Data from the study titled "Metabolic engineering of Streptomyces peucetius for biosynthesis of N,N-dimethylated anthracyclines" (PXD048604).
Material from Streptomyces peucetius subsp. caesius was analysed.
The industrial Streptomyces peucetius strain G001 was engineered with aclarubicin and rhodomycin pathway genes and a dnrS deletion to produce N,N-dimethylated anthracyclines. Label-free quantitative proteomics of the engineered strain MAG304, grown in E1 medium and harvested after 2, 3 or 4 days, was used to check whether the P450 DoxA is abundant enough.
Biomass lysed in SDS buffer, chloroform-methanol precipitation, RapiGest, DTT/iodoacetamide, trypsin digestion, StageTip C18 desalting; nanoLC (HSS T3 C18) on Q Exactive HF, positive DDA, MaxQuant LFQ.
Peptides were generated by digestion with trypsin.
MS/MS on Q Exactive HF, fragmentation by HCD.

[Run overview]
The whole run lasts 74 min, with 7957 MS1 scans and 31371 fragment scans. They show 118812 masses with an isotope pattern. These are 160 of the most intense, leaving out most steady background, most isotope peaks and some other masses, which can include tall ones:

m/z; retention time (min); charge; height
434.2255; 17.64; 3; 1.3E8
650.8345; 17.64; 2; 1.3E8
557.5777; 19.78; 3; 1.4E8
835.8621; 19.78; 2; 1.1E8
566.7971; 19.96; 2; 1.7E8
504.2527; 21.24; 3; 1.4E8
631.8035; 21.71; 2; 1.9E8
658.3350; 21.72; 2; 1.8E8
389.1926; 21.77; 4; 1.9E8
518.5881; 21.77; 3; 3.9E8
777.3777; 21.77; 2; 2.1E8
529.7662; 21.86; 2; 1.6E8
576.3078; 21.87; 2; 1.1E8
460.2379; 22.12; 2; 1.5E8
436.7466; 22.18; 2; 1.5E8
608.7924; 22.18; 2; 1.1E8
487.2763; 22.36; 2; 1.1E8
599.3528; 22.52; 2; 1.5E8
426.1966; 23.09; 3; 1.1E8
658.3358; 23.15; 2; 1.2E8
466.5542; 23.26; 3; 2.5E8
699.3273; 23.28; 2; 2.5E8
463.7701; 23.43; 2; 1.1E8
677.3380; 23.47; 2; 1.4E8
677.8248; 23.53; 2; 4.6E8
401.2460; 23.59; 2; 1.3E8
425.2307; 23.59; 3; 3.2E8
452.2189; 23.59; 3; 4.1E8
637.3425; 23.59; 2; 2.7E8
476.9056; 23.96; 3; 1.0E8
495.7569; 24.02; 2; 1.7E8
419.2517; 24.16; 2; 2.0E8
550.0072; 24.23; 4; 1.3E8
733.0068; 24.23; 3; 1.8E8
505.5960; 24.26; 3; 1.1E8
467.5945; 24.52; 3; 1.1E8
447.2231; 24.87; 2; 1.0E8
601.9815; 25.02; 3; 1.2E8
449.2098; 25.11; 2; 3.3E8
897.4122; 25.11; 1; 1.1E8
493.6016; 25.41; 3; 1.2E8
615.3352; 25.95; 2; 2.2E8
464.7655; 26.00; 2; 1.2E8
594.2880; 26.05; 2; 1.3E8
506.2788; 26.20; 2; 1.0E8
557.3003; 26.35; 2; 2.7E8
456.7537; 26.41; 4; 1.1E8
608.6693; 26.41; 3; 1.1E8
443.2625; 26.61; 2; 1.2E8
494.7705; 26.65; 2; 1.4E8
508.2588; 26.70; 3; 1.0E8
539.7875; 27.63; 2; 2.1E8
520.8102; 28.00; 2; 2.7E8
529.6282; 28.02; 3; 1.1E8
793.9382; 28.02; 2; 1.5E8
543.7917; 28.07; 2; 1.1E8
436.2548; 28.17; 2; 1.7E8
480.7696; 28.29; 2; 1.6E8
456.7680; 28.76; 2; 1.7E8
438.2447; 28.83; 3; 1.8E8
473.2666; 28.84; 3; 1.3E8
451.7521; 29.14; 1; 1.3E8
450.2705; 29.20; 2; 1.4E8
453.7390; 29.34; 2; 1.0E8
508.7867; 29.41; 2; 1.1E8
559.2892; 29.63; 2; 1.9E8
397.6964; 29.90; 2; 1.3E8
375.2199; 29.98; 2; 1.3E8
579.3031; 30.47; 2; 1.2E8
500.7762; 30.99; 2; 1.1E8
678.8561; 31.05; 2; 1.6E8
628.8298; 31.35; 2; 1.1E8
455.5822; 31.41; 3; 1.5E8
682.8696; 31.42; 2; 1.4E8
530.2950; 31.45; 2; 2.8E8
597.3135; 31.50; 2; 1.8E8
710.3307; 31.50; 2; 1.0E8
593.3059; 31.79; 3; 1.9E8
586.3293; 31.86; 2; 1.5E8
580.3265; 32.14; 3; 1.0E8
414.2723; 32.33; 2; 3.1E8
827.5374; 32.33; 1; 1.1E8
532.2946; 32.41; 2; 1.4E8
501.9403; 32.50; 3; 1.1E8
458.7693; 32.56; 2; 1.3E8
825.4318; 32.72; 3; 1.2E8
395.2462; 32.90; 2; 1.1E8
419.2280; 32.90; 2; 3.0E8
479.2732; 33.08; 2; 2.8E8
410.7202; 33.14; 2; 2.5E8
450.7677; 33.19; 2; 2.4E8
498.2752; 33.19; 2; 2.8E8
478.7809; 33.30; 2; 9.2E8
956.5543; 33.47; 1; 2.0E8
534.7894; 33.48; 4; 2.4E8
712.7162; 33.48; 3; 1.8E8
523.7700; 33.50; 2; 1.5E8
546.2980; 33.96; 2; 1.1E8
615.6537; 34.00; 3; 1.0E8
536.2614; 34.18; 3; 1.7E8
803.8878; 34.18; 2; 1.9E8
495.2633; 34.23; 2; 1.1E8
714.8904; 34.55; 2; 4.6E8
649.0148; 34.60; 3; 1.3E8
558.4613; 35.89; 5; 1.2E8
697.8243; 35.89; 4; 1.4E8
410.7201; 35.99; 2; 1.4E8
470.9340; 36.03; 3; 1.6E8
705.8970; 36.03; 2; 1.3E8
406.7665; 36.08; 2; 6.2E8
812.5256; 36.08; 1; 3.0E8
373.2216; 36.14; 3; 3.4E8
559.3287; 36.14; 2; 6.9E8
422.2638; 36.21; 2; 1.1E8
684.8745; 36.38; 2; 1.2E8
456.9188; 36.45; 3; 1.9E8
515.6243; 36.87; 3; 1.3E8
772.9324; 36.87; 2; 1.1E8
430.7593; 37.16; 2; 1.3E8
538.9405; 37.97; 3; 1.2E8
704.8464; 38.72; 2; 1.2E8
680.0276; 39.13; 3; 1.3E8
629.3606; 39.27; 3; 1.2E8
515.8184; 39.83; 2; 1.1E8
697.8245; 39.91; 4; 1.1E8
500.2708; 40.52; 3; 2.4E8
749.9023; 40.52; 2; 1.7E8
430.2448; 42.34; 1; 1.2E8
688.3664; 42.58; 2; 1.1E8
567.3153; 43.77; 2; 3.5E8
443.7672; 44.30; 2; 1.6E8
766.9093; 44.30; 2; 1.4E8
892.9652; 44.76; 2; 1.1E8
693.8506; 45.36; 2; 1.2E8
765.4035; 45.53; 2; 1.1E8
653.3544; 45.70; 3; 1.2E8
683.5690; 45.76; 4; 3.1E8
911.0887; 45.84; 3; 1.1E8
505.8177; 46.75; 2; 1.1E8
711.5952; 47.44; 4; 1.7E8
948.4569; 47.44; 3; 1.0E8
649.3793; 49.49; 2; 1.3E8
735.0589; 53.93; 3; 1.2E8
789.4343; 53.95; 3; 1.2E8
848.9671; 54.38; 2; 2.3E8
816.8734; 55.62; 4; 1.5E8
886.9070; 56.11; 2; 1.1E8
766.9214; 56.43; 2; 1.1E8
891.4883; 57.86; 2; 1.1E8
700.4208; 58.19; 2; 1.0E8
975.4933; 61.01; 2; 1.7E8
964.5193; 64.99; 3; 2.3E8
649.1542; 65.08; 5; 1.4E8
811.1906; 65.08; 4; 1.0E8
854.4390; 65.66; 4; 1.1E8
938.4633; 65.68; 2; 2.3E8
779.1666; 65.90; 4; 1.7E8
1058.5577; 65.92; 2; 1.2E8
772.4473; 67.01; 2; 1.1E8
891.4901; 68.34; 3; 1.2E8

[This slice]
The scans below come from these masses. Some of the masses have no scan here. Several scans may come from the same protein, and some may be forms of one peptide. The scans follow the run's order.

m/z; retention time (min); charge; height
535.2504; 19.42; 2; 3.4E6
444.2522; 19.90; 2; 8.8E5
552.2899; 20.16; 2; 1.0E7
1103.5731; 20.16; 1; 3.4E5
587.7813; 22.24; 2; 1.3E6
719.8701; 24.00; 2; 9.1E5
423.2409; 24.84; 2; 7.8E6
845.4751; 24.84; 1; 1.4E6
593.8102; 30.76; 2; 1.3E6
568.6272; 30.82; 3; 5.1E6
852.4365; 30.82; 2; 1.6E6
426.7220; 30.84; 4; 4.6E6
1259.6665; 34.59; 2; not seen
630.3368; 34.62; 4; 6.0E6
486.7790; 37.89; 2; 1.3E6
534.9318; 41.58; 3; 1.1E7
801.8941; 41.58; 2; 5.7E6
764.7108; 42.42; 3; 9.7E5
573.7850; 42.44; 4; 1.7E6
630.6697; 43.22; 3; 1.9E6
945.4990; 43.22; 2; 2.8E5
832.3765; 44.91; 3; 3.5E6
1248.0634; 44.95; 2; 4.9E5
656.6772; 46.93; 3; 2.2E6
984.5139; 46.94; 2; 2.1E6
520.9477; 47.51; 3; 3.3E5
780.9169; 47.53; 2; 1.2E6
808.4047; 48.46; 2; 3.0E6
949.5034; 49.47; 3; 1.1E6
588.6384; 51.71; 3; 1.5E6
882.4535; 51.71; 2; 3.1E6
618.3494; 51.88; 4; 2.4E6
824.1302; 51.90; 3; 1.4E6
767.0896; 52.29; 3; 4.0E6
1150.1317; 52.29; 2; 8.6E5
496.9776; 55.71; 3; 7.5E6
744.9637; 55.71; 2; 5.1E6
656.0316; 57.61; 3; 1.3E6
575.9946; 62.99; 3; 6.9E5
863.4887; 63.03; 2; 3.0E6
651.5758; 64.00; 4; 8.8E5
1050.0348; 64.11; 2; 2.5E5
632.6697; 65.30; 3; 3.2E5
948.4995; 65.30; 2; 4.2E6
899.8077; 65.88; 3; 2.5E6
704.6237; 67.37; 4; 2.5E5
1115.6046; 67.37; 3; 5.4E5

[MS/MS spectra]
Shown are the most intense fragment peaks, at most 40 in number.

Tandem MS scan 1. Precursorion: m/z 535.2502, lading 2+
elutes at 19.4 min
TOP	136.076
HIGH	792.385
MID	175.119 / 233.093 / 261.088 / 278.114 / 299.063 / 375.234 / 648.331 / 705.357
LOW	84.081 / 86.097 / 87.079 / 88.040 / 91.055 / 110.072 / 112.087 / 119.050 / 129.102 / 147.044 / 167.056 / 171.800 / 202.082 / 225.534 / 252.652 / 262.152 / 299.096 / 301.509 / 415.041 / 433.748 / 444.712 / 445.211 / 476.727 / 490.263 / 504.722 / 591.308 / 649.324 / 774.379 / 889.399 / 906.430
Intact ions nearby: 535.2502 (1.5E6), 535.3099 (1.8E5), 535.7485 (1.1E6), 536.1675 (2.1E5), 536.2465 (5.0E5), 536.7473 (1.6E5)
Fragment ions:
- imm. L/I, 86.097
- imm. D, 88.040
- imm. R-NH3, 112.087
- imm. Y, 136.076
- y(1), 175.119
- internal NS, 202.082
- b(2)-NH3, 261.088
- y(2), 262.152
- b(2), 278.114
- y(3), 375.234
- y(9)-H2O++, 444.712
- y(9)-NH3++, 445.211
- y(4), 490.263
- y(5), 591.308
- y(6), 648.331
- y(7), 705.357
- y(8)-H2O, 774.379
- y(8), 792.385
- y(9)-NH3, 889.399
- y(9), 906.430
Plausible peptides:
1) YNSGGTDLSR | 0.99

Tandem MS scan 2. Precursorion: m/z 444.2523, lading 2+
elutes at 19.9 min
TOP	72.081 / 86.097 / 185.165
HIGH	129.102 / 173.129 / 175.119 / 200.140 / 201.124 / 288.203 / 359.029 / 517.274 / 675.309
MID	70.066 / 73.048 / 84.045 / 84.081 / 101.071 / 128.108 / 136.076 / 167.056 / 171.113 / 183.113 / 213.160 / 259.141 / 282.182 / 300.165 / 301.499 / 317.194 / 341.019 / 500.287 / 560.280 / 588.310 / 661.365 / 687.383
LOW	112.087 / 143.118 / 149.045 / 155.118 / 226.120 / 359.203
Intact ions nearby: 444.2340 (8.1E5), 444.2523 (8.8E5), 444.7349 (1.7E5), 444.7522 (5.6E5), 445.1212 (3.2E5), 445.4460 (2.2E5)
Fragment ions:
- imm. P, 70.066
- imm. V, 72.081
- imm. R-NH3, 112.087
- a(2), 173.129
- y(1), 175.119
- b(2)-H2O, 183.113
- b(2), 201.124
- y(5)++, 259.141
- b(3)-H2O, 282.182
- y(5), 517.274
- y(6), 588.310
- y(7), 687.383
Plausible peptides:
1) VTVAPTGSR | 0.98

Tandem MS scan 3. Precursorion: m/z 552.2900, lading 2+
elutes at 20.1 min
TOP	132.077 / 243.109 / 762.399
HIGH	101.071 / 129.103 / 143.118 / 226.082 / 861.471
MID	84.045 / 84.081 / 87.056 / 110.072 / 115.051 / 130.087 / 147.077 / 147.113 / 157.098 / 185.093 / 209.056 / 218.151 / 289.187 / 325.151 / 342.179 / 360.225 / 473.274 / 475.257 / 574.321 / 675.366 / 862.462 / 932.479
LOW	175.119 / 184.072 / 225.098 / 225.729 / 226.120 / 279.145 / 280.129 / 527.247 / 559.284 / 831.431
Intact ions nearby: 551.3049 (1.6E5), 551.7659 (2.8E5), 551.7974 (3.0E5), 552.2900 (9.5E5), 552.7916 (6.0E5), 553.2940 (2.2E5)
Fragment ions:
- imm. Q-NH3, 84.045
- imm. K-NH3, 84.081
- a(1), 87.056
- imm. Q, 101.071
- y(1)-H2O, 129.103
- y(1)-NH3, 130.087
- y(1), 147.113
- y(2), 218.151
- b(2)-H2O, 225.098
- b(2)-NH3, 226.082
- b(2), 243.109
- y(3), 289.187
- b(3)-NH3, 325.151
- b(3), 342.179
- y(4), 360.225
- y(5), 475.257
- y(6), 574.321
- y(7), 675.366
- y(8), 762.399
- y(9), 861.471
Plausible peptides:
1) NQVSTVDAAAK | 0.99

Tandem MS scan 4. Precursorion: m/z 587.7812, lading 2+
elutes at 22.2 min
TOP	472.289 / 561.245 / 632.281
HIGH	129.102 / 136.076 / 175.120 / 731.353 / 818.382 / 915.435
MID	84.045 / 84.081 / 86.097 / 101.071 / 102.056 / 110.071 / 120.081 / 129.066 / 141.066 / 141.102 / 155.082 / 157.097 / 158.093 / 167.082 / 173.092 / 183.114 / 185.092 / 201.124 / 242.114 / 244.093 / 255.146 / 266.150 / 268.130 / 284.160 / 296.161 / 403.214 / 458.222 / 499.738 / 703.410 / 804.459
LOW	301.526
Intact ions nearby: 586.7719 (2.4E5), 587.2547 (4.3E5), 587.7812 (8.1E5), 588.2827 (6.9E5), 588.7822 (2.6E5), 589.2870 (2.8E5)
Fragment ions:
- imm. E-H2O, 84.045
- imm. E, 102.056
- b(2)-H2O, 141.066
- internal PS-CO, 157.097
- y(1)-NH3, 158.093
- internal PS-H2O, 167.082
- y(1), 175.120
- internal PS, 185.092
- b(3)-H2O, 242.114
- internal PSV-H2O, 266.150
- internal PSV, 284.160
- y(8)++, 458.222
- y(9)-H2O++, 499.738
- y(4), 561.245
- y(5), 632.281
- y(6), 731.353
- y(7), 818.382
- y(8), 915.435
Plausible peptides:
1) ASTPSVAPC(+57.02)ER | 0.99

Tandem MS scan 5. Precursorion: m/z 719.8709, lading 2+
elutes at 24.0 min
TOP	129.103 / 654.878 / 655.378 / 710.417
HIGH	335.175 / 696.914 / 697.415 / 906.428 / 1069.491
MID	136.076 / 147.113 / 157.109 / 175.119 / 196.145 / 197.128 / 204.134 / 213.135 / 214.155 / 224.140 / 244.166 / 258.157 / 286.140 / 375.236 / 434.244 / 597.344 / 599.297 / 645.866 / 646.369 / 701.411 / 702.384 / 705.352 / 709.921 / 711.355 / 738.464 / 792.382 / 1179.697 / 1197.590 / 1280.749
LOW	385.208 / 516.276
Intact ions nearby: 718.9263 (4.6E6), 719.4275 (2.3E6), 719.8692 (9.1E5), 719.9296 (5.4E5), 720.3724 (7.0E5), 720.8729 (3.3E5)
Compared with scan 1, this peptide measures about 369.24 Da heavier. Shared peaks include that scan's y(1), y(3), y(7), y(8) and y(9).
Fragment ions:
- imm. Y, 136.076
- y(1)-H2O, 157.109
- y(1), 175.119
- a(2), 214.155
- b(2)-H2O, 224.140
- y(3), 375.236
- y(11)++, 599.297
- y(7), 705.352
- prec-NH3++, 711.355
- y(8), 792.382
- y(9), 906.428
- y(10), 1069.491
- y(11), 1197.590
Plausible peptides:
1) QLKYNSGGTDLSR | 0.99

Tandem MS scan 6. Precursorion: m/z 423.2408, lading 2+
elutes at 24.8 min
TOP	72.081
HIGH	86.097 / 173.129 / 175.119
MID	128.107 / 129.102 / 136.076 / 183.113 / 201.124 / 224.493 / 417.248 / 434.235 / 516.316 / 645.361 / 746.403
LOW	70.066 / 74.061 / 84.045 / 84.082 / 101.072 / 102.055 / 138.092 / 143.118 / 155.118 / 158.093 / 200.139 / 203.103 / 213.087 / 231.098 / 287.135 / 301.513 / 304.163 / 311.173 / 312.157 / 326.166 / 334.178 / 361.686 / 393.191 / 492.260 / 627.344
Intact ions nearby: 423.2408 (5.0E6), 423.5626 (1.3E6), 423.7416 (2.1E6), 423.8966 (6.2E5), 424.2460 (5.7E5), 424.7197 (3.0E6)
Fragment ions:
- imm. V, 72.081
- imm. T, 74.061
- imm. E-H2O, 84.045
- imm. L/I, 86.097
- imm. E, 102.055
- y(1)-NH3, 158.093
- a(2), 173.129
- y(1), 175.119
- b(2)-H2O, 183.113
- b(2), 201.124
- internal TE-CO, 203.103
- internal TE-H2O, 213.087
- internal TE, 231.098
- y(2)-NH3, 287.135
- y(2), 304.163
- b(3)-H2O, 312.157
- y(3), 417.248
- y(4), 516.316
- y(5)-H2O, 627.344
- y(5), 645.361
- y(6), 746.403
Plausible peptides:
1) VTEVLER | 0.99

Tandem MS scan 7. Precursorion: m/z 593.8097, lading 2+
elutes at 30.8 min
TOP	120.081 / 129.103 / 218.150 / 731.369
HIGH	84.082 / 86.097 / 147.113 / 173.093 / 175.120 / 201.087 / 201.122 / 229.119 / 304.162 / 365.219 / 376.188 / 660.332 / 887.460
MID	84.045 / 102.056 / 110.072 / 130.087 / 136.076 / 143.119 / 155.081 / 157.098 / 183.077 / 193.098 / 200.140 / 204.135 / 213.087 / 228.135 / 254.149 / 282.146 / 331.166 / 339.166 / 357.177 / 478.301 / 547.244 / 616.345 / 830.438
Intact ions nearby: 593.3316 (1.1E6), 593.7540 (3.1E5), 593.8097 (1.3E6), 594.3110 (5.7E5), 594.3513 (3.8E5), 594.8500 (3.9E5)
Fragment ions:
- imm. E-H2O, 84.045
- imm. L/I, 86.097
- a(1), 102.056
- internal VG-CO, 129.103
- internal VG, 157.098
- a(2), 173.093
- y(1), 175.120
- b(2)-H2O, 183.077
- b(2), 201.087
- internal AVG, 228.135
- b(3)-H2O, 282.146
- y(2), 304.162
- b(4)-H2O, 339.166
- b(4), 357.177
- y(4), 547.244
- y(5), 660.332
- y(6), 731.369
- y(7), 830.438
- y(8), 887.460
Plausible peptides:
1) EAVGVALQDER | 0.99

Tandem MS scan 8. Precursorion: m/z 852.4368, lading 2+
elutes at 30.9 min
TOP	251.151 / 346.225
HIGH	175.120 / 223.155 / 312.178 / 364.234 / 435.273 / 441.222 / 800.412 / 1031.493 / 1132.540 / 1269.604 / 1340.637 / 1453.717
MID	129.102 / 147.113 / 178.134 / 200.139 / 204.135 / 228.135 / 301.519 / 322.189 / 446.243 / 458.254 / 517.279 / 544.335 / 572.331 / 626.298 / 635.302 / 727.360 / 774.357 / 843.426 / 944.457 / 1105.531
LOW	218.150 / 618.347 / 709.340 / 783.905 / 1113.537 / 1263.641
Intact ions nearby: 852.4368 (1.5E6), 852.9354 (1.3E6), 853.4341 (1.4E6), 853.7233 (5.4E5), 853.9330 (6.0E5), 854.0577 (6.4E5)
Fragment ions:
- y(1), 175.120
- a(2), 223.155
- b(2), 251.151
- y(2), 312.178
- internal LAH, 322.189
- b(3)-H2O, 346.225
- b(3), 364.234
- b(4), 435.273
- y(3), 441.222
- a(5), 544.335
- b(5), 572.331
- y(11)-H2O++, 626.298
- y(11)++, 635.302
- y(13)++, 727.360
- y(6), 774.357
- y(14)++, 783.905
- prec-H2O++, 843.426
- y(8), 944.457
- y(9), 1031.493
- y(10), 1132.540
- b(12), 1263.641
- y(11), 1269.604
- y(12), 1340.637
- y(13), 1453.717
Plausible peptides:
1) HLLAHTSGLAFDEHR | 0.99

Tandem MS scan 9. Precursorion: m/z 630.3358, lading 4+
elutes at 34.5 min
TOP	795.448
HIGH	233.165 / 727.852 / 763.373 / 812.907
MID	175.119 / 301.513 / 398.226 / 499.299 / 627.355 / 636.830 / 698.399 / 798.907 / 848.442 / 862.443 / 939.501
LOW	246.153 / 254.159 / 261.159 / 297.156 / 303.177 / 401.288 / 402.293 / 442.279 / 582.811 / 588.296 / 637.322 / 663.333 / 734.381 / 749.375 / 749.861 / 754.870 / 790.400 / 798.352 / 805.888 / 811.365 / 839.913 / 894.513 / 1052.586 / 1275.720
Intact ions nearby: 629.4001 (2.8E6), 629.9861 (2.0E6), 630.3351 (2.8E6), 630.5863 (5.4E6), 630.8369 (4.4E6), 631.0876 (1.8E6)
Fragment ions:
- y(1), 175.119
- y(2), 246.153
- b(2), 254.159
- internal PAQ, 297.156
- y(8)++, 398.226
- y(4), 442.279
- y(5), 499.299
- y(6), 627.355
- b(12)++, 663.333
- y(7), 698.399
- b(13)++, 727.852
- b(14)-NH3++, 754.870
- b(14)++, 763.373
- y(8), 795.448
- b(7), 811.365
- b(15)++, 812.907
- b(16)++, 862.443
- y(9), 894.513
Plausible peptides:
1) RPQGEQDRSSLAEAVVPAQGPVAR | 0.99

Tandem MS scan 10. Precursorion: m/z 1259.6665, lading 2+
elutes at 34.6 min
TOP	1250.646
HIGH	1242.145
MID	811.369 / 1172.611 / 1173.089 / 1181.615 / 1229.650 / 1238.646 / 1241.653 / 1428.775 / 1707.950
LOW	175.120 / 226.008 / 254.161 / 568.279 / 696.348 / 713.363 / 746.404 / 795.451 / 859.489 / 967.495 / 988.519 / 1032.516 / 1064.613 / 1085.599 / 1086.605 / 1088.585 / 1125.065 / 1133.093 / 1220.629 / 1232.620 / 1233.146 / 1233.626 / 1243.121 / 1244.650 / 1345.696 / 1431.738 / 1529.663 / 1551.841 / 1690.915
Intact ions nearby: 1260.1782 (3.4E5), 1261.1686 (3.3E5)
Same neutral mass as scan 9, at another charge and at about the same time. Shared peaks include that scan's b(2), b(7), y(1) and y(8).
Fragment ions:
- y(1), 175.120
- b(2), 254.161
- b(5), 568.279
- b(6), 696.348
- y(8), 795.451
- b(7), 811.369
- y(19)-NH3++, 967.495
- y(11), 1064.613
- y(22)++, 1133.093
- b(23)++, 1172.611
- y(23)-NH3++, 1173.089
- y(23)++, 1181.615
- prec-H2O++, 1250.646
- y(16), 1551.841
- y(17)-NH3, 1690.915
- y(17), 1707.950
Plausible peptides:
1) RPQGEQDRSSLAEAVVPAQGPVAR | 0.90

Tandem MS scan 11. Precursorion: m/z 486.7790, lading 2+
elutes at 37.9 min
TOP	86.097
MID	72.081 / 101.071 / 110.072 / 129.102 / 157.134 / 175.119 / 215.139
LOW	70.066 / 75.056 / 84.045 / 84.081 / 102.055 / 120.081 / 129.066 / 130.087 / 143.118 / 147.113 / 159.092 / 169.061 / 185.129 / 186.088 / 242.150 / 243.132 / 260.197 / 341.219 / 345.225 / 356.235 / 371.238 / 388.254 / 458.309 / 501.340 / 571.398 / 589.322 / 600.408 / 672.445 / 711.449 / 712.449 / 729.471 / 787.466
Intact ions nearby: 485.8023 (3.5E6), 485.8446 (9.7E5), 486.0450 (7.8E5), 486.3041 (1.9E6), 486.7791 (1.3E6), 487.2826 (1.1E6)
Fragment ions:
- imm. Q-NH3, 84.045
- imm. L/I, 86.097
- imm. Q, 101.071
- b(2)-NH3, 169.061
- y(1), 175.119
- b(2), 186.088
- internal TI, 215.139
- y(3), 345.225
- y(4), 458.309
- y(5), 571.398
- y(6), 672.445
- y(7), 787.466
Plausible peptides:
1) GQDTIIGLR | 0.99

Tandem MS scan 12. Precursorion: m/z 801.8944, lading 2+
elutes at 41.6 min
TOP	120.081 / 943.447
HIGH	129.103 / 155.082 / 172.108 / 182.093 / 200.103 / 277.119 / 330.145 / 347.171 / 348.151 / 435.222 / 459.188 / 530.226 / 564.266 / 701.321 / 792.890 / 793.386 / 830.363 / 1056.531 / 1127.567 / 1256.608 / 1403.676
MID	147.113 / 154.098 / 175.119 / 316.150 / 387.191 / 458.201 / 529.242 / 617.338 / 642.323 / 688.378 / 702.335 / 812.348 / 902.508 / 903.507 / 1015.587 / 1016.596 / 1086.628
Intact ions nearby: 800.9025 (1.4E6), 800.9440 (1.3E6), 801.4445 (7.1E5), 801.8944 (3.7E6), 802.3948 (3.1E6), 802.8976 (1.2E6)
Fragment ions:
- imm. F, 120.081
- y(1)-H2O, 129.103
- y(1), 147.113
- a(2), 172.108
- b(2)-H2O, 182.093
- b(2), 200.103
- internal FE, 277.119
- b(3)-NH3, 330.145
- b(3), 347.171
- y(5), 435.222
- b(4)-H2O, 458.201
- b(4)-NH3, 459.188
- b(5)-H2O, 529.242
- b(5)-NH3, 530.226
- y(6), 564.266
- b(6)-H2O, 642.323
- y(7), 701.321
- y(13)++, 702.335
- prec-H2O++, 792.890
- prec-NH3++, 793.386
- y(8)-H2O, 812.348
- y(8), 830.363
- y(9), 943.447
- y(10), 1056.531
- y(11), 1127.567
- y(12), 1256.608
- y(13), 1403.676
Plausible peptides:
1) QAFEALLEHESGGSK | 0.99

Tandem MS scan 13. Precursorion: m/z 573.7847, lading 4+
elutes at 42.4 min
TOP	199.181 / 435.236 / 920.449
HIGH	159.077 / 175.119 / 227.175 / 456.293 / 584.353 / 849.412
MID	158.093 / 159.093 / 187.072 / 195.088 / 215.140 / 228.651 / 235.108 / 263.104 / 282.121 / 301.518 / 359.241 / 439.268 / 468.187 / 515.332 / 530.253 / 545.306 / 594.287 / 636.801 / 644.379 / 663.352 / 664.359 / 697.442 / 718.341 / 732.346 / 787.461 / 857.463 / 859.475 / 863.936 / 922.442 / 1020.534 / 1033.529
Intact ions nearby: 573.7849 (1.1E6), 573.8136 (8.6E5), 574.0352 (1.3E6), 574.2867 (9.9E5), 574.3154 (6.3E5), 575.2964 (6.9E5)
Fragment ions:
- y(1)-NH3, 158.093
- a(2), 159.077
- y(1), 175.119
- b(2), 187.072
- y(4)++, 228.651
- internal SGH, 282.121
- y(3), 359.241
- y(4)-NH3, 439.268
- y(4), 456.293
- b(5), 468.187
- y(6), 584.353
- b(13)++, 636.801
- y(12)++, 664.359
- y(7), 697.442
- b(14)++, 718.341
- y(8), 857.463
- y(9), 1020.534
Plausible peptides:
1) DASGHVGFGHGIHYC(+57.02)LGAPLAR | 0.90

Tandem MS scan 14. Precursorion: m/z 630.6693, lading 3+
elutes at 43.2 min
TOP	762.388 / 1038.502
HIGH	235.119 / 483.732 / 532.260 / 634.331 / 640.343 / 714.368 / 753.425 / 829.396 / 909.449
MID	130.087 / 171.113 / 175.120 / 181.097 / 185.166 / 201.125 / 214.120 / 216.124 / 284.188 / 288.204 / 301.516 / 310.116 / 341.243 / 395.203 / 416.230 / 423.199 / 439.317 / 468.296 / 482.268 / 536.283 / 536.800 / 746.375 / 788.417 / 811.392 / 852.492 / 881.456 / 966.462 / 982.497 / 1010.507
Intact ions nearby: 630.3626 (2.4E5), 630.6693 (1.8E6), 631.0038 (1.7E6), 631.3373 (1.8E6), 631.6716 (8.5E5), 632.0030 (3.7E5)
Fragment ions:
- y(1)-NH3, 130.087
- internal LG, 171.113
- y(2)-NH3, 201.125
- internal GDH, 310.116
- b(3)-NH3, 416.230
- internal LGDH, 423.199
- y(4), 468.296
- y(9)-H2O++, 482.268
- b(5), 634.331
- y(6), 640.343
- y(7), 753.425
- b(7), 762.388
- y(8), 852.492
- b(8), 909.449
- a(9), 1010.507
- b(9), 1038.502
Plausible peptides:
1) RLYSNAGFEVLGDHIAK | 0.90

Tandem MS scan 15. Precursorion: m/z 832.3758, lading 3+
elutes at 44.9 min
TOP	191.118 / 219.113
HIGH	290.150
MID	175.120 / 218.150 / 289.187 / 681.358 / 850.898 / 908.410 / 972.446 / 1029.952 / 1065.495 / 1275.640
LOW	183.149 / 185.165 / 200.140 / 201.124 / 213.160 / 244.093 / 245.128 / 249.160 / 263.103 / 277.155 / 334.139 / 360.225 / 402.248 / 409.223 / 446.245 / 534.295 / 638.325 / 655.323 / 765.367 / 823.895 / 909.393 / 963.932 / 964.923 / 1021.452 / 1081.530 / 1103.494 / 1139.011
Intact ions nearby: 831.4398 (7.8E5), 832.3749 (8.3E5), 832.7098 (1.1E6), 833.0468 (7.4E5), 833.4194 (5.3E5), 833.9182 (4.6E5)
Fragment ions:
- a(2), 191.118
- y(2)-H2O, 200.140
- y(2)-NH3, 201.124
- y(2), 218.150
- b(2), 219.113
- internal DQ, 244.093
- internal YI-CO, 249.160
- internal FD, 263.103
- internal YI, 277.155
- y(3), 289.187
- b(3), 290.150
- internal AFD, 334.139
- y(4), 360.225
- y(12)++, 655.323
- y(7), 681.358
- y(14)++, 765.367
- y(16)++, 850.898
- y(17)++, 908.410
- y(18)-NH3++, 963.932
- y(18)++, 972.446
- y(19)-NH3++, 1021.452
- y(19)++, 1029.952
- y(10), 1081.530
- y(20)++, 1103.494
- y(21)++, 1139.011
Plausible peptides:
1) FAAFDQDGNGYIDREDFSSAAAK | 0.99

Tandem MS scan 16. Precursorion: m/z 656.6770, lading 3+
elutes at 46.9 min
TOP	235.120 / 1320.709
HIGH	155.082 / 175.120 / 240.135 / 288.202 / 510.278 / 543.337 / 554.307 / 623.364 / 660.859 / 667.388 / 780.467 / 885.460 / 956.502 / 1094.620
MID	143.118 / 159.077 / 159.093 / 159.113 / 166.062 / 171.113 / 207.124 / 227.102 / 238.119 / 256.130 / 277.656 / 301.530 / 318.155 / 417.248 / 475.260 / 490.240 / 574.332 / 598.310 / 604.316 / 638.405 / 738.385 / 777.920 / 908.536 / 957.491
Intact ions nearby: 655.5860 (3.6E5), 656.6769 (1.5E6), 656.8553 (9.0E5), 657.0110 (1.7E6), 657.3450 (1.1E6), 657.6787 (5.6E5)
Fragment ions:
- internal PG, 155.082
- b(2), 159.077
- imm. W, 159.093
- y(1), 175.120
- internal PH-CO, 207.124
- internal PE, 227.102
- internal PH, 235.120
- b(3)-H2O, 238.119
- b(3), 256.130
- y(4)++, 277.656
- y(2), 288.202
- y(3), 417.248
- internal PGTPH, 490.240
- y(4), 554.307
- y(10)++, 660.859
- y(5), 667.388
- y(12)++, 777.920
- y(6), 780.467
- y(7), 908.536
- y(8), 1094.620
- y(10), 1320.709
Plausible peptides:
1) SAPGTPHPEWQILHELR | 0.99

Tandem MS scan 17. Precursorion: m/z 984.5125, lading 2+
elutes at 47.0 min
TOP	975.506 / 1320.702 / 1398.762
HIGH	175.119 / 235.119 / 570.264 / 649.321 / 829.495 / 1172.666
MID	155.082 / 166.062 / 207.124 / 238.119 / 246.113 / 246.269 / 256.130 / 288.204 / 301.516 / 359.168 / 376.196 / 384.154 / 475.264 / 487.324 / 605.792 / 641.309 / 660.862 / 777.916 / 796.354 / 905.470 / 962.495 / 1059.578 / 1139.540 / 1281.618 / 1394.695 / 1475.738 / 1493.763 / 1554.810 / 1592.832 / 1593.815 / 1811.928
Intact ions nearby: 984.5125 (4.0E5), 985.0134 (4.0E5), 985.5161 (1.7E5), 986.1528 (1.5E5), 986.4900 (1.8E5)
Same neutral mass as scan 16, at another charge and at about the same time. Recurring here: scan 16's b(3), y(1), y(2), y(10), y(10)++ and y(12)++.
Fragment ions:
- y(1), 175.119
- b(3)-H2O, 238.119
- b(3), 256.130
- y(2), 288.204
- y(10)++, 660.862
- y(12)++, 777.916
- y(15)++, 905.470
- prec-H2O++, 975.506
- y(10), 1320.702
- y(12), 1554.810
Plausible peptides:
1) SAPGTPHPEWQILHELR | 0.90

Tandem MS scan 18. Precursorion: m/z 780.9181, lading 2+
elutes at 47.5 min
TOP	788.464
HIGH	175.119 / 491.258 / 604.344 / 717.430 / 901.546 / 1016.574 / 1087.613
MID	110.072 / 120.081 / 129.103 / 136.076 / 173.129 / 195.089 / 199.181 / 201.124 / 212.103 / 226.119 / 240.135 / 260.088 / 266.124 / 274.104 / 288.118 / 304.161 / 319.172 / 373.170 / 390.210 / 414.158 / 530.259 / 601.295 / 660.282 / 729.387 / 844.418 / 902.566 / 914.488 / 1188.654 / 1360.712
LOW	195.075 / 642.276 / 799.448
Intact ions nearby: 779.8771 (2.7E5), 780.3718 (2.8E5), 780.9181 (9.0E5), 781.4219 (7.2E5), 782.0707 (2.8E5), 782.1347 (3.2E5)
Fragment ions:
- a(2), 173.129
- y(1), 175.119
- b(2), 201.124
- b(3)-H2O, 240.135
- internal SGD, 260.088
- internal GDT, 274.104
- internal DTA, 288.118
- y(3), 319.172
- b(4), 373.170
- y(4), 390.210
- y(5), 491.258
- y(6), 604.344
- b(7)-H2O, 642.276
- b(7), 660.282
- y(7), 717.430
- y(8), 788.464
- b(9), 844.418
- y(9), 901.546
- y(10), 1016.574
- y(11), 1087.613
- y(12), 1188.654
- y(14), 1360.712
Plausible peptides:
1) LSGDTADIALITASGR | 0.99

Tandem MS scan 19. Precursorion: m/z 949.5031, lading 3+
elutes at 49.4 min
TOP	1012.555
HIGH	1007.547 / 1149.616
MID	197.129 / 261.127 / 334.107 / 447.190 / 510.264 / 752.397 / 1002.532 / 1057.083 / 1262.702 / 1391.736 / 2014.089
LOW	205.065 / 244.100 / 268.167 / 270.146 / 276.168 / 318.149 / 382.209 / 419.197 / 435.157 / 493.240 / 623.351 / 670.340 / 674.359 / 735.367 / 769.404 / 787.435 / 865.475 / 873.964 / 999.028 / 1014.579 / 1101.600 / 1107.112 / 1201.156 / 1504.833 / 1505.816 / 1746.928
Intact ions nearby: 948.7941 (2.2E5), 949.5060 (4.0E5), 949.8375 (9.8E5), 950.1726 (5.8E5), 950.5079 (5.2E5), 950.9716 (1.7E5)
Fragment ions:
- b(2)-CH4SO, 197.129
- internal M(+15.99)G, 205.065
- b(2), 261.127
- internal VPA, 268.167
- b(3), 318.149
- internal M(+15.99)GE, 334.107
- internal PAVN, 382.209
- a(4), 419.197
- internal M(+15.99)GET, 435.157
- b(4), 447.190
- internal PAVNQ, 510.264
- internal PAVNQI, 623.351
- b(7)-CH4SO, 670.340
- y(6), 674.359
- y(15)++, 873.964
- y(18)-NH3++, 999.028
- y(18)++, 1007.547
- y(9), 1012.555
- y(19)++, 1057.083
- y(10), 1149.616
- y(11), 1262.702
- y(12), 1391.736
- y(13), 1504.833
- y(15), 1746.928
- y(18), 2014.089
Plausible peptides:
1) LM(+15.99)GETSVVPAVNQIELHPQLQQSGVR | 0.99

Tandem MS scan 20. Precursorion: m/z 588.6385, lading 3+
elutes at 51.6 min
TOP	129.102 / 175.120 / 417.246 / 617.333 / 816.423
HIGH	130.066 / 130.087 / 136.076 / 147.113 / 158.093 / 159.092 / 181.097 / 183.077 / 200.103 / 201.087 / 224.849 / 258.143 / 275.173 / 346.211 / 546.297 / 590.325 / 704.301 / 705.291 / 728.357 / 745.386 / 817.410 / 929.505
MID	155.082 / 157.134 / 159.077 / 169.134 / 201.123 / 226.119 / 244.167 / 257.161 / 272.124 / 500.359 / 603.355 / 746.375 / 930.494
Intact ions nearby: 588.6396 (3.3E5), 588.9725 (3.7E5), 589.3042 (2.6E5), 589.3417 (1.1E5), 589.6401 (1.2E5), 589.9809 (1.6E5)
Fragment ions:
- y(1)-H2O, 129.102
- y(1)-NH3, 130.087
- imm. Y, 136.076
- y(1), 147.113
- b(2), 159.077
- internal AE-H2O, 183.077
- internal AQ, 200.103
- internal AE, 201.087
- internal SL, 201.123
- y(2)-H2O, 257.161
- y(2)-NH3, 258.143
- internal AEA, 272.124
- y(2), 275.173
- y(3), 346.211
- y(4), 417.246
- y(5), 546.297
- y(6), 617.333
- b(8)-H2O, 704.301
- b(8)-NH3, 705.291
- y(7)-NH3, 728.357
- y(7), 745.386
- y(8), 816.423
- y(9), 929.505
Plausible peptides:
1) TGGNYAASLLAQAEAAQK | 0.99

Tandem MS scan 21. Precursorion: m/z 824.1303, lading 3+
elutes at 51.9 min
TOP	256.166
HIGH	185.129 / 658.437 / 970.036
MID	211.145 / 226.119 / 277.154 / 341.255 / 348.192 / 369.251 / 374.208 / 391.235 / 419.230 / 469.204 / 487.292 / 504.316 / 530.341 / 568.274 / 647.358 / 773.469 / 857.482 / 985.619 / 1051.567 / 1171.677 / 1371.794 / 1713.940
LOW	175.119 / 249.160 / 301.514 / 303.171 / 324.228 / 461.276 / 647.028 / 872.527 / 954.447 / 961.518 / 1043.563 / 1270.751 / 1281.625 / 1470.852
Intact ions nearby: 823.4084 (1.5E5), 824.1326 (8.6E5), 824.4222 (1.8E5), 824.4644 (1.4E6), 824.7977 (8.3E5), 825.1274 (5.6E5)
Fragment ions:
- b(2), 185.129
- internal PQ, 226.119
- internal LY-CO, 249.160
- b(3), 256.166
- internal LY, 277.154
- a(4), 341.255
- internal ALY, 348.192
- b(4), 369.251
- internal LYP, 374.208
- internal AALY, 419.230
- internal PQGGE, 469.204
- y(5), 530.341
- internal PQGGEV, 568.274
- y(7), 773.469
- y(17)++, 857.482
- y(8), 872.527
- y(19)-NH3++, 961.518
- y(19)++, 970.036
- y(9), 985.619
- y(20)++, 1051.567
- y(11), 1171.677
- y(12), 1270.751
- y(13), 1371.794
- y(14), 1470.852
- y(17), 1713.940
Plausible peptides:
1) LAALYPQGGEVTVADLVGK(+58.01)GAVRK | 0.65

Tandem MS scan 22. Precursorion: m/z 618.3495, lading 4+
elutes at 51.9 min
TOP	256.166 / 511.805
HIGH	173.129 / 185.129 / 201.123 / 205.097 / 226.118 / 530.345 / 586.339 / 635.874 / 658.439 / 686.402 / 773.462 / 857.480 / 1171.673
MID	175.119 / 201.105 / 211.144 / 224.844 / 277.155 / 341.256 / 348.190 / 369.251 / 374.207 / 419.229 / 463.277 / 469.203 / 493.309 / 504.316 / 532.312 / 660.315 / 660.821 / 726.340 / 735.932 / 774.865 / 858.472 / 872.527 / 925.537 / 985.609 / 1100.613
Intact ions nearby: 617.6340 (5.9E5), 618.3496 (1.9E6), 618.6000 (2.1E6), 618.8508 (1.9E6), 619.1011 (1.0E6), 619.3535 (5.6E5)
Fragment ions:
- internal VT-CO, 173.129
- b(2), 185.129
- internal VT, 201.123
- internal PQ, 226.118
- b(3), 256.166
- internal LY, 277.155
- a(4), 341.256
- internal ALY, 348.190
- b(4), 369.251
- internal LYP, 374.207
- internal AALY, 419.229
- internal PQGGE, 469.203
- y(9)++, 493.309
- a(5), 504.316
- y(5), 530.345
- b(5), 532.312
- y(11)++, 586.339
- y(12)++, 635.874
- y(13)++, 686.402
- y(14)++, 735.932
- y(7), 773.462
- y(17)++, 857.480
- y(8), 872.527
- y(9), 985.609
- y(11), 1171.673
Plausible peptides:
1) LAALYPQGGEVTVADLVGK(+58.01)GAVRK | 0.70

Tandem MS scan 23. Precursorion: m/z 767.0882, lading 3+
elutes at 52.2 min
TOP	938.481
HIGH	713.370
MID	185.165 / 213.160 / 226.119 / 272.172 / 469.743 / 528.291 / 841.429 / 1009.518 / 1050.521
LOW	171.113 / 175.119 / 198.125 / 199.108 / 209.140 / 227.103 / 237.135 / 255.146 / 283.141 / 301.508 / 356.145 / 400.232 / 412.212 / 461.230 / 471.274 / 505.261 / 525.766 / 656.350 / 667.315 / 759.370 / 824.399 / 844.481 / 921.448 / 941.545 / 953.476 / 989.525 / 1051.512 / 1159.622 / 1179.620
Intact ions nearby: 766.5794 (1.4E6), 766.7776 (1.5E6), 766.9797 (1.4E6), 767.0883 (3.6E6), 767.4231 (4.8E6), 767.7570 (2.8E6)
Fragment ions:
- internal LG, 171.113
- y(1), 175.119
- a(2), 185.165
- internal PQ-CO, 198.125
- b(2), 213.160
- internal PQ, 226.119
- y(2)-NH3, 255.146
- y(2), 272.172
- internal PQG, 283.141
- y(3), 400.232
- y(9)-NH3++, 461.230
- y(9)++, 469.743
- y(10)++, 505.261
- y(5), 528.291
- y(6), 656.350
- y(7), 713.370
- y(8)-NH3, 824.399
- y(8), 841.429
- y(9)-NH3, 921.448
- y(9), 938.481
- b(9)-H2O, 989.525
- y(10), 1009.518
- y(12), 1179.620
Plausible peptides:
1) LVLSQYTTTLGIAPQGQGAQPR | 0.99

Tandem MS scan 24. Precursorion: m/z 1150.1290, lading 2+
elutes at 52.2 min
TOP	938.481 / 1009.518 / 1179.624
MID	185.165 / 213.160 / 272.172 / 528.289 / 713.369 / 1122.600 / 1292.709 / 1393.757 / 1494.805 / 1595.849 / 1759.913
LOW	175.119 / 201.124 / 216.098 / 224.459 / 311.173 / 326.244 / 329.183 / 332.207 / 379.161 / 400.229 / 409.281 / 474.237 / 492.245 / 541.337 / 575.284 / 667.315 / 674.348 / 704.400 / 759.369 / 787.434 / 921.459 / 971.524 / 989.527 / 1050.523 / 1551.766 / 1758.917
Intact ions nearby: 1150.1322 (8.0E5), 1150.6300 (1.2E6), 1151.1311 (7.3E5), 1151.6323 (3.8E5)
The same neutral mass as scan 23, at another charge and at about the same time. Shared peaks include scan 23's y(1), y(2), y(3), y(5), y(7), y(9), y(10) and y(12).
Fragment ions:
- y(1), 175.119
- a(2), 185.165
- internal LS, 201.124
- b(2), 213.160
- internal SQ, 216.098
- y(2), 272.172
- internal LSQ-H2O, 311.173
- b(3), 326.244
- internal LSQ, 329.183
- internal SQY, 379.161
- y(3), 400.229
- internal LSQY, 492.245
- y(5), 528.289
- b(5), 541.337
- b(6), 704.400
- y(7), 713.369
- b(7)-H2O, 787.434
- y(9)-NH3, 921.459
- y(9), 938.481
- b(9)-H2O, 989.527
- y(10), 1009.518
- y(11), 1122.600
- y(12), 1179.624
- y(13), 1292.709
- y(14), 1393.757
- y(15), 1494.805
- y(16), 1595.849
- y(17), 1758.917
- y(17) isotope, 1759.913
Plausible peptides:
1) LVLSQYTTTLGIAPQGQGAQPR | 0.99

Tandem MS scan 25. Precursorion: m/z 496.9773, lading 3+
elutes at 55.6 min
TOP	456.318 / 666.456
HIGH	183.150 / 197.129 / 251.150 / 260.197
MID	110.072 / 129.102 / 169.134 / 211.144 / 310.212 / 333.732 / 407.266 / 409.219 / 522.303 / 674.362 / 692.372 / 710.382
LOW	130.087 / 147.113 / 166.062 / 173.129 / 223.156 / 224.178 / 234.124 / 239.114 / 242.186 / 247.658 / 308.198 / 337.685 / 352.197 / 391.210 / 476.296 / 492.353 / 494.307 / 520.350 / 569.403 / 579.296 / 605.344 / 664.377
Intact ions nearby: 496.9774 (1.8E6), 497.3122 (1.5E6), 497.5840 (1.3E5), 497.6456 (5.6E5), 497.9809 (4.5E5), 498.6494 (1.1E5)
Fragment ions:
- imm. H, 110.072
- y(1)-H2O, 129.102
- y(1)-NH3, 130.087
- y(1), 147.113
- internal PV-CO, 169.134
- internal IP-CO, 183.150
- internal PV, 197.129
- internal IP, 211.144
- a(2), 223.156
- internal HT, 239.114
- y(2)-H2O, 242.186
- b(2), 251.150
- y(2), 260.197
- internal PLP, 308.198
- internal LPV, 310.212
- y(6)++, 333.732
- b(3), 352.197
- b(4)-H2O, 391.210
- internal PLPV, 407.266
- b(4), 409.219
- y(4), 456.318
- a(5), 494.307
- internal PLPVL, 520.350
- b(5), 522.303
- y(5), 569.403
- b(6)-H2O, 605.344
- y(6), 666.456
- b(7)-H2O, 692.372
- b(7), 710.382
Plausible peptides:
1) LHTGITSIPLPVLK | 0.99

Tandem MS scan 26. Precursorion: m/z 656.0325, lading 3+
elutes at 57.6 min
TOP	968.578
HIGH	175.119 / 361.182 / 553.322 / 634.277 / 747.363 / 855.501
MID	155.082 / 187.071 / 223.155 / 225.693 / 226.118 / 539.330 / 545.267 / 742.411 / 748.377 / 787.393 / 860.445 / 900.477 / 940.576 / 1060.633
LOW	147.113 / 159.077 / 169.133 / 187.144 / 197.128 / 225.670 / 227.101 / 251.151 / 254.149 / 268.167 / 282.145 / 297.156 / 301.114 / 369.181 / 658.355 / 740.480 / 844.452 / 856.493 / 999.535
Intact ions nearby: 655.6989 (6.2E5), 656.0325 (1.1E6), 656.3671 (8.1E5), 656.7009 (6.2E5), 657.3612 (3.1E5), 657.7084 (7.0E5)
Fragment ions:
- internal GT, 159.077
- y(1), 175.119
- internal DA, 187.071
- a(2), 187.144
- b(2)-H2O, 197.128
- internal LH-CO, 223.155
- internal LH, 251.151
- y(3), 361.182
- b(9)++, 553.322
- y(6), 634.277
- b(6), 742.411
- y(7), 747.363
- b(7), 855.501
- y(8), 860.445
- b(8), 968.578
Plausible peptides:
1) TLLREELLHLIGTDADR isolated at M+1 | 0.99

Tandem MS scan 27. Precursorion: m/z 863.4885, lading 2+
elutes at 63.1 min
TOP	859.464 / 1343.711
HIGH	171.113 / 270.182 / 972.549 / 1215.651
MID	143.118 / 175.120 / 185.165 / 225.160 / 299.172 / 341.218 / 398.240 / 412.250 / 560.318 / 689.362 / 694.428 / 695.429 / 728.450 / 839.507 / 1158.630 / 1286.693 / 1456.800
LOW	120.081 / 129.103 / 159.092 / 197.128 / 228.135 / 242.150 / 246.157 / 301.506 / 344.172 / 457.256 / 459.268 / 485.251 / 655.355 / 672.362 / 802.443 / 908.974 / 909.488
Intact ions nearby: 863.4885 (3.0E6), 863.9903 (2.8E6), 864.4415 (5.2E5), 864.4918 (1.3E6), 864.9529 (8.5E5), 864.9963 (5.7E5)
Fragment ions:
- a(2), 143.118
- imm. W, 159.092
- b(2), 171.113
- y(1), 175.120
- internal IGA, 242.150
- y(2), 246.157
- b(3), 270.182
- internal IGAG, 299.172
- internal AVIG, 341.218
- y(5), 459.268
- y(6), 560.318
- y(14)++, 672.362
- y(7), 689.362
- y(8), 802.443
- y(9), 859.464
- y(10), 972.549
- y(11), 1158.630
- y(12), 1215.651
- y(13), 1286.693
- y(14), 1343.711
- y(15), 1456.800
Plausible peptides:
1) VAVIGAGWIGLETAAAAR | 0.99

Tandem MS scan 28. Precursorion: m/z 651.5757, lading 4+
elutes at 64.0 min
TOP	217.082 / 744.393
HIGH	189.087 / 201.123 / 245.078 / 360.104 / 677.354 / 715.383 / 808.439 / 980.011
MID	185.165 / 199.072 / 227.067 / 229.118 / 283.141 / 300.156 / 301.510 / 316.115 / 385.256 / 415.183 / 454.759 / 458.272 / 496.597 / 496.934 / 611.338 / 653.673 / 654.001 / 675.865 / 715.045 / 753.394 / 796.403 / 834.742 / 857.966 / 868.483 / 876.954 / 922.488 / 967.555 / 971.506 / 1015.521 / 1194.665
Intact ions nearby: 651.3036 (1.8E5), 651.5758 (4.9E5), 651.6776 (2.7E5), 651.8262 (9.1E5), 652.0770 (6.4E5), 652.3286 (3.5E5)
Fragment ions:
- a(2), 189.087
- b(2)-H2O, 199.072
- internal DL-CO, 201.123
- b(2), 217.082
- internal DE-H2O, 227.067
- internal DL, 229.118
- internal DE, 245.078
- internal DLA, 300.156
- internal ADE, 316.115
- internal DED, 360.104
- internal DLAD, 415.183
- y(7)++, 454.759
- y(4), 458.272
- y(12)+++, 496.597
- y(12)+++ isotope, 496.934
- y(10)++, 611.338
- y(16)+++, 653.673
- y(11)++, 675.865
- y(17)+++, 677.354
- y(18)+++, 715.045
- y(18)+++ isotope, 715.383
- y(12)++, 744.393
- y(19)+++, 753.394
- y(20)+++, 796.403
- y(13)++, 808.439
- y(21)+++, 834.742
- y(14)++, 857.966
- y(15)++, 922.488
- y(16)-NH3++, 971.506
- y(16)++, 980.011
- y(17)++, 1015.521
Plausible peptides:
1) TDEDLADEVKHEVVDRFFPVSR | 0.99

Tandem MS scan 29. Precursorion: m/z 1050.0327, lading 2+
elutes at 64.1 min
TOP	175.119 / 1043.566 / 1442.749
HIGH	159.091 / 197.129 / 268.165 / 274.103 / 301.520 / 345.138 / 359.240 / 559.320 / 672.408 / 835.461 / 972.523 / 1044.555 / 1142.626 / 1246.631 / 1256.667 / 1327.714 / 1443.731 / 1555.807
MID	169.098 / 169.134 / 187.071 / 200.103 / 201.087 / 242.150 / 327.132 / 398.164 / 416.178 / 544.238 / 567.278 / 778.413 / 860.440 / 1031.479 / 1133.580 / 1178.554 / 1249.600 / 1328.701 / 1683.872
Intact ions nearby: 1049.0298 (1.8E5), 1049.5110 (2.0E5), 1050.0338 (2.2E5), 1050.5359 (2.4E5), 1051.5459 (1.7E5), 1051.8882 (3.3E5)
Fragment ions:
- y(1), 175.119
- internal DA, 187.071
- internal AQ, 200.103
- internal AE, 201.087
- internal QL, 242.150
- internal ASD, 274.103
- b(4)-H2O, 327.132
- b(4), 345.138
- y(3), 359.240
- b(5)-H2O, 398.164
- b(5), 416.178
- b(6), 544.238
- y(5), 559.320
- y(6), 672.408
- y(14)++, 778.413
- y(7), 835.461
- y(8), 972.523
- y(9), 1043.566
- y(10), 1142.626
- y(11), 1256.667
- y(12), 1327.714
- y(13), 1442.749
- y(14), 1555.807
- y(15), 1683.872
Plausible peptides:
1) AASDAQLDANVAHYLAEALR | 0.99

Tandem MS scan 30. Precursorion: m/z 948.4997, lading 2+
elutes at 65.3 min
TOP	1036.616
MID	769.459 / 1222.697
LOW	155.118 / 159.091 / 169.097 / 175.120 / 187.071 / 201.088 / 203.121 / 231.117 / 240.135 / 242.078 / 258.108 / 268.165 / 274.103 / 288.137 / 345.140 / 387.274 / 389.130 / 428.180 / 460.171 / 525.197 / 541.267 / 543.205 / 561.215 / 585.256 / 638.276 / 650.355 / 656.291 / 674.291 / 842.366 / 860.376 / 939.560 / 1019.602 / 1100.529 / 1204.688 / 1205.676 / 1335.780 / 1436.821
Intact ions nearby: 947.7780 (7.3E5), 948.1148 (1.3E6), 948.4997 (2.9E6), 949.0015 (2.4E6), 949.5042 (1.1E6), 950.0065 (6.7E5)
Fragment ions:
- imm. W, 159.091
- y(1), 175.120
- internal GE, 187.071
- internal EA, 201.088
- b(3)-H2O, 242.078
- internal GEA, 258.108
- internal PGL, 268.165
- internal SGE, 274.103
- internal SGEA, 345.140
- y(3), 387.274
- b(4), 389.130
- b(5), 460.171
- b(6)-H2O, 543.205
- b(6), 561.215
- b(7)-H2O, 656.291
- b(7), 674.291
- y(7), 769.459
- b(8)-H2O, 842.366
- b(8), 860.376
- y(9), 939.560
- y(10)-NH3, 1019.602
- y(10), 1036.616
- y(11)-H2O, 1204.688
- y(11)-NH3, 1205.676
- y(11), 1222.697
- y(12), 1335.780
- y(13), 1436.821
Plausible peptides:
1) DSGEATLWPGLPVGEVIR | 0.99

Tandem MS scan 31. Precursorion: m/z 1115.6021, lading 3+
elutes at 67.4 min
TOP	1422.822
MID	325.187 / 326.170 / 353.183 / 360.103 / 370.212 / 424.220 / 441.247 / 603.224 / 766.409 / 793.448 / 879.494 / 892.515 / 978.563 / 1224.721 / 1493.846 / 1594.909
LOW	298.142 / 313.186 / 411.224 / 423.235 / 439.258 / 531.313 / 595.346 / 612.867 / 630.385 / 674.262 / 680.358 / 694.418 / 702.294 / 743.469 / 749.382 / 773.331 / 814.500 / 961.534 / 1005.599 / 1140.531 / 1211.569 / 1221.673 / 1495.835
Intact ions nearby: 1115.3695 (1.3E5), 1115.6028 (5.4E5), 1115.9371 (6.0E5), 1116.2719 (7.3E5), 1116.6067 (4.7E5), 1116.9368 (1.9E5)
Fragment ions:
- internal APE, 298.142
- internal AGLA, 313.186
- internal PEV, 326.170
- b(4)-NH3, 353.183
- internal DED, 360.103
- b(4), 370.212
- internal LAPE, 411.224
- b(5)-H2O, 423.235
- b(5)-NH3, 424.220
- internal PEVI, 439.258
- b(5), 441.247
- y(5), 531.313
- internal PAELAL, 595.346
- y(12)++, 612.867
- y(6), 630.385
- y(7), 743.469
- b(8)-NH3, 749.382
- b(8), 766.409
- y(8), 814.500
- b(9), 879.494
- b(10)-NH3, 961.534
- b(10), 978.563
- b(13), 1221.673
- y(12), 1224.721
- y(14), 1422.822
- y(15), 1493.846
- y(16), 1594.909
Plausible peptides:
1) QAGLAPEVIVSGVDEDAVTAPTPAELALVLAEAK | 0.90

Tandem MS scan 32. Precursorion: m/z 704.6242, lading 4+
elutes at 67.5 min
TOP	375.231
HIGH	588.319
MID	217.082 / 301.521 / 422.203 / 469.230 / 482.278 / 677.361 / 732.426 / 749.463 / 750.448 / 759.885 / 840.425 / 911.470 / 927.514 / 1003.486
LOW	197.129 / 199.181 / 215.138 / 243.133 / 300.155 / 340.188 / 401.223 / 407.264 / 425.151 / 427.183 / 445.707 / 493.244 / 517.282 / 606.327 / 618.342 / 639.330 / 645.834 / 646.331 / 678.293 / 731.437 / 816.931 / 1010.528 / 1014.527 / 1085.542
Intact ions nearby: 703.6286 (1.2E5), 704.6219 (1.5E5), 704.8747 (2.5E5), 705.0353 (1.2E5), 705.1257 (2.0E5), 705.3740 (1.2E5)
Fragment ions:
- a(2), 215.138
- b(2), 243.133
- b(3), 300.155
- internal PLE, 340.188
- y(6)++, 375.231
- internal DPDV, 427.183
- y(12)+++, 469.230
- y(8)++, 482.278
- y(10)++, 588.319
- y(11)++, 645.834
- y(11)++ isotope, 646.331
- y(18)+++, 677.361
- y(6)-NH3, 732.426
- y(6), 749.463
- y(13)++, 759.885
- b(9), 1014.527
- b(10), 1085.542
Plausible peptides:
1) ELGFPLEEVAVLLDDPDVDPRAHLR | 0.90
Probably mixed in: M(+15.99)NYLASPPLVVAYALAGSMK, 3+, precursor 704.70. Ions: b(3) 425.151, y(5) 493.244, y(6) 606.327, y(8) 840.425, y(9) 911.470, b(9) 1003.486, y(10) 1010.528

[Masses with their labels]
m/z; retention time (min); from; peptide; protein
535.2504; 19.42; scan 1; YNSGGTDLSR; DUF3073 domain-containing protein (A0ABY6I7X5)
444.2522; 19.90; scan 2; VTVAPTGSR; -
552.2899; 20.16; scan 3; NQVSTVDAAAK; -
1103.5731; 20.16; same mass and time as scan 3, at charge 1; NQVSTVDAAAK; -
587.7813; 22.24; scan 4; ASTPSVAPC(+57.02)ER; -
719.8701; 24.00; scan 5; QLKYNSGGTDLSR; DUF3073 domain-containing protein (A0ABY6I7X5)
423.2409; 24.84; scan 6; VTEVLER; -
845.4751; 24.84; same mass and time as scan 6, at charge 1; VTEVLER; -
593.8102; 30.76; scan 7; EAVGVALQDER; -
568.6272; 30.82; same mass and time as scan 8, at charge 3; HLLAHTSGLAFDEHR; Beta-lactamase family protein (A0ABY6I4M3)
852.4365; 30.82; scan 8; HLLAHTSGLAFDEHR; Beta-lactamase family protein (A0ABY6I4M3)
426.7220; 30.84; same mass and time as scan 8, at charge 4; HLLAHTSGLAFDEHR; Beta-lactamase family protein (A0ABY6I4M3)
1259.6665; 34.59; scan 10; RPQGEQDRSSLAEAVVPAQGPVAR; -
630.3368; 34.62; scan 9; RPQGEQDRSSLAEAVVPAQGPVAR; -
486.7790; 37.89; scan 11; GQDTIIGLR; -
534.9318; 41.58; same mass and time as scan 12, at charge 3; QAFEALLEHESGGSK; -
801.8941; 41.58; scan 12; QAFEALLEHESGGSK; -
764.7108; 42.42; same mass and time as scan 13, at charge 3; DASGHVGFGHGIHYC(+57.02)LGAPLAR; -
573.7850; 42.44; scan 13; DASGHVGFGHGIHYC(+57.02)LGAPLAR; -
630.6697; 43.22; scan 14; RLYSNAGFEVLGDHIAK; Beta-lactamase family protein (A0ABY6I4M3)
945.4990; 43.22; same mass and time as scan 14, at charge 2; RLYSNAGFEVLGDHIAK; Beta-lactamase family protein (A0ABY6I4M3)
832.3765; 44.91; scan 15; FAAFDQDGNGYIDREDFSSAAAK; -
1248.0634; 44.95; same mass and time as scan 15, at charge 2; FAAFDQDGNGYIDREDFSSAAAK; -
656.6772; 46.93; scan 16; SAPGTPHPEWQILHELR; SUKH-4 family immunity protein (A0ABY6I9A0)
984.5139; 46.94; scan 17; SAPGTPHPEWQILHELR; SUKH-4 family immunity protein (A0ABY6I9A0)
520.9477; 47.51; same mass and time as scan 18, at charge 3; LSGDTADIALITASGR; -
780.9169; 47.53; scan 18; LSGDTADIALITASGR; -
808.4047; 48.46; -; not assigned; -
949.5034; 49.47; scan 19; LM(+15.99)GETSVVPAVNQIELHPQLQQSGVR; -
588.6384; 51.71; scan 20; TGGNYAASLLAQAEAAQK; -
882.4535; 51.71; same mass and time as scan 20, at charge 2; TGGNYAASLLAQAEAAQK; -
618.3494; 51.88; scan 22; LAALYPQGGEVTVADLVGK(+58.01)GAVRK (uncertain); -
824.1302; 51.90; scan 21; LAALYPQGGEVTVADLVGK(+58.01)GAVRK (uncertain); -
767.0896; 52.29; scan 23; LVLSQYTTTLGIAPQGQGAQPR; -
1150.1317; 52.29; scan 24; LVLSQYTTTLGIAPQGQGAQPR; -
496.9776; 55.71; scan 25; LHTGITSIPLPVLK; -
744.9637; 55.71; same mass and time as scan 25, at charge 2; LHTGITSIPLPVLK; -
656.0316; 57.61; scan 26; TLLREELLHLIGTDADR isolated at M+1; -
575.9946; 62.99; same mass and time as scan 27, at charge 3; VAVIGAGWIGLETAAAAR; -
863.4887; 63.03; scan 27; VAVIGAGWIGLETAAAAR; -
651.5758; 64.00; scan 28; TDEDLADEVKHEVVDRFFPVSR; -
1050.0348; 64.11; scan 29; AASDAQLDANVAHYLAEALR; -
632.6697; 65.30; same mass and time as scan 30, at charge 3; DSGEATLWPGLPVGEVIR; SUKH-4 family immunity protein (A0ABY6I9A0)
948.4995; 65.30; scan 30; DSGEATLWPGLPVGEVIR; SUKH-4 family immunity protein (A0ABY6I9A0)
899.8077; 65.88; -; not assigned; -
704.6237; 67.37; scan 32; ELGFPLEEVAVLLDDPDVDPRAHLR; -
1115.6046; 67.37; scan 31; QAGLAPEVIVSGVDEDAVTAPTPAELALVLAEAK; -

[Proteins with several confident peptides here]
- Scans 1 and 5: 2 peptides of DUF3073 domain-containing protein (OGH68_17455, A0ABY6I7X5). These scans cover residues 16-28 of its 84 residues.
- Scans 8 and 14: 2 peptides of Beta-lactamase family protein (OGH68_10790, A0ABY6I4M3). These scans cover residues 75-89 and 98-114 of its 271 residues.
- Scans 16, 17 and 30: 2 peptides of SUKH-4 family immunity protein (OGH68_14425, A0ABY6I9A0). These scans cover residues 61-78 and 631-647 of its 927 residues.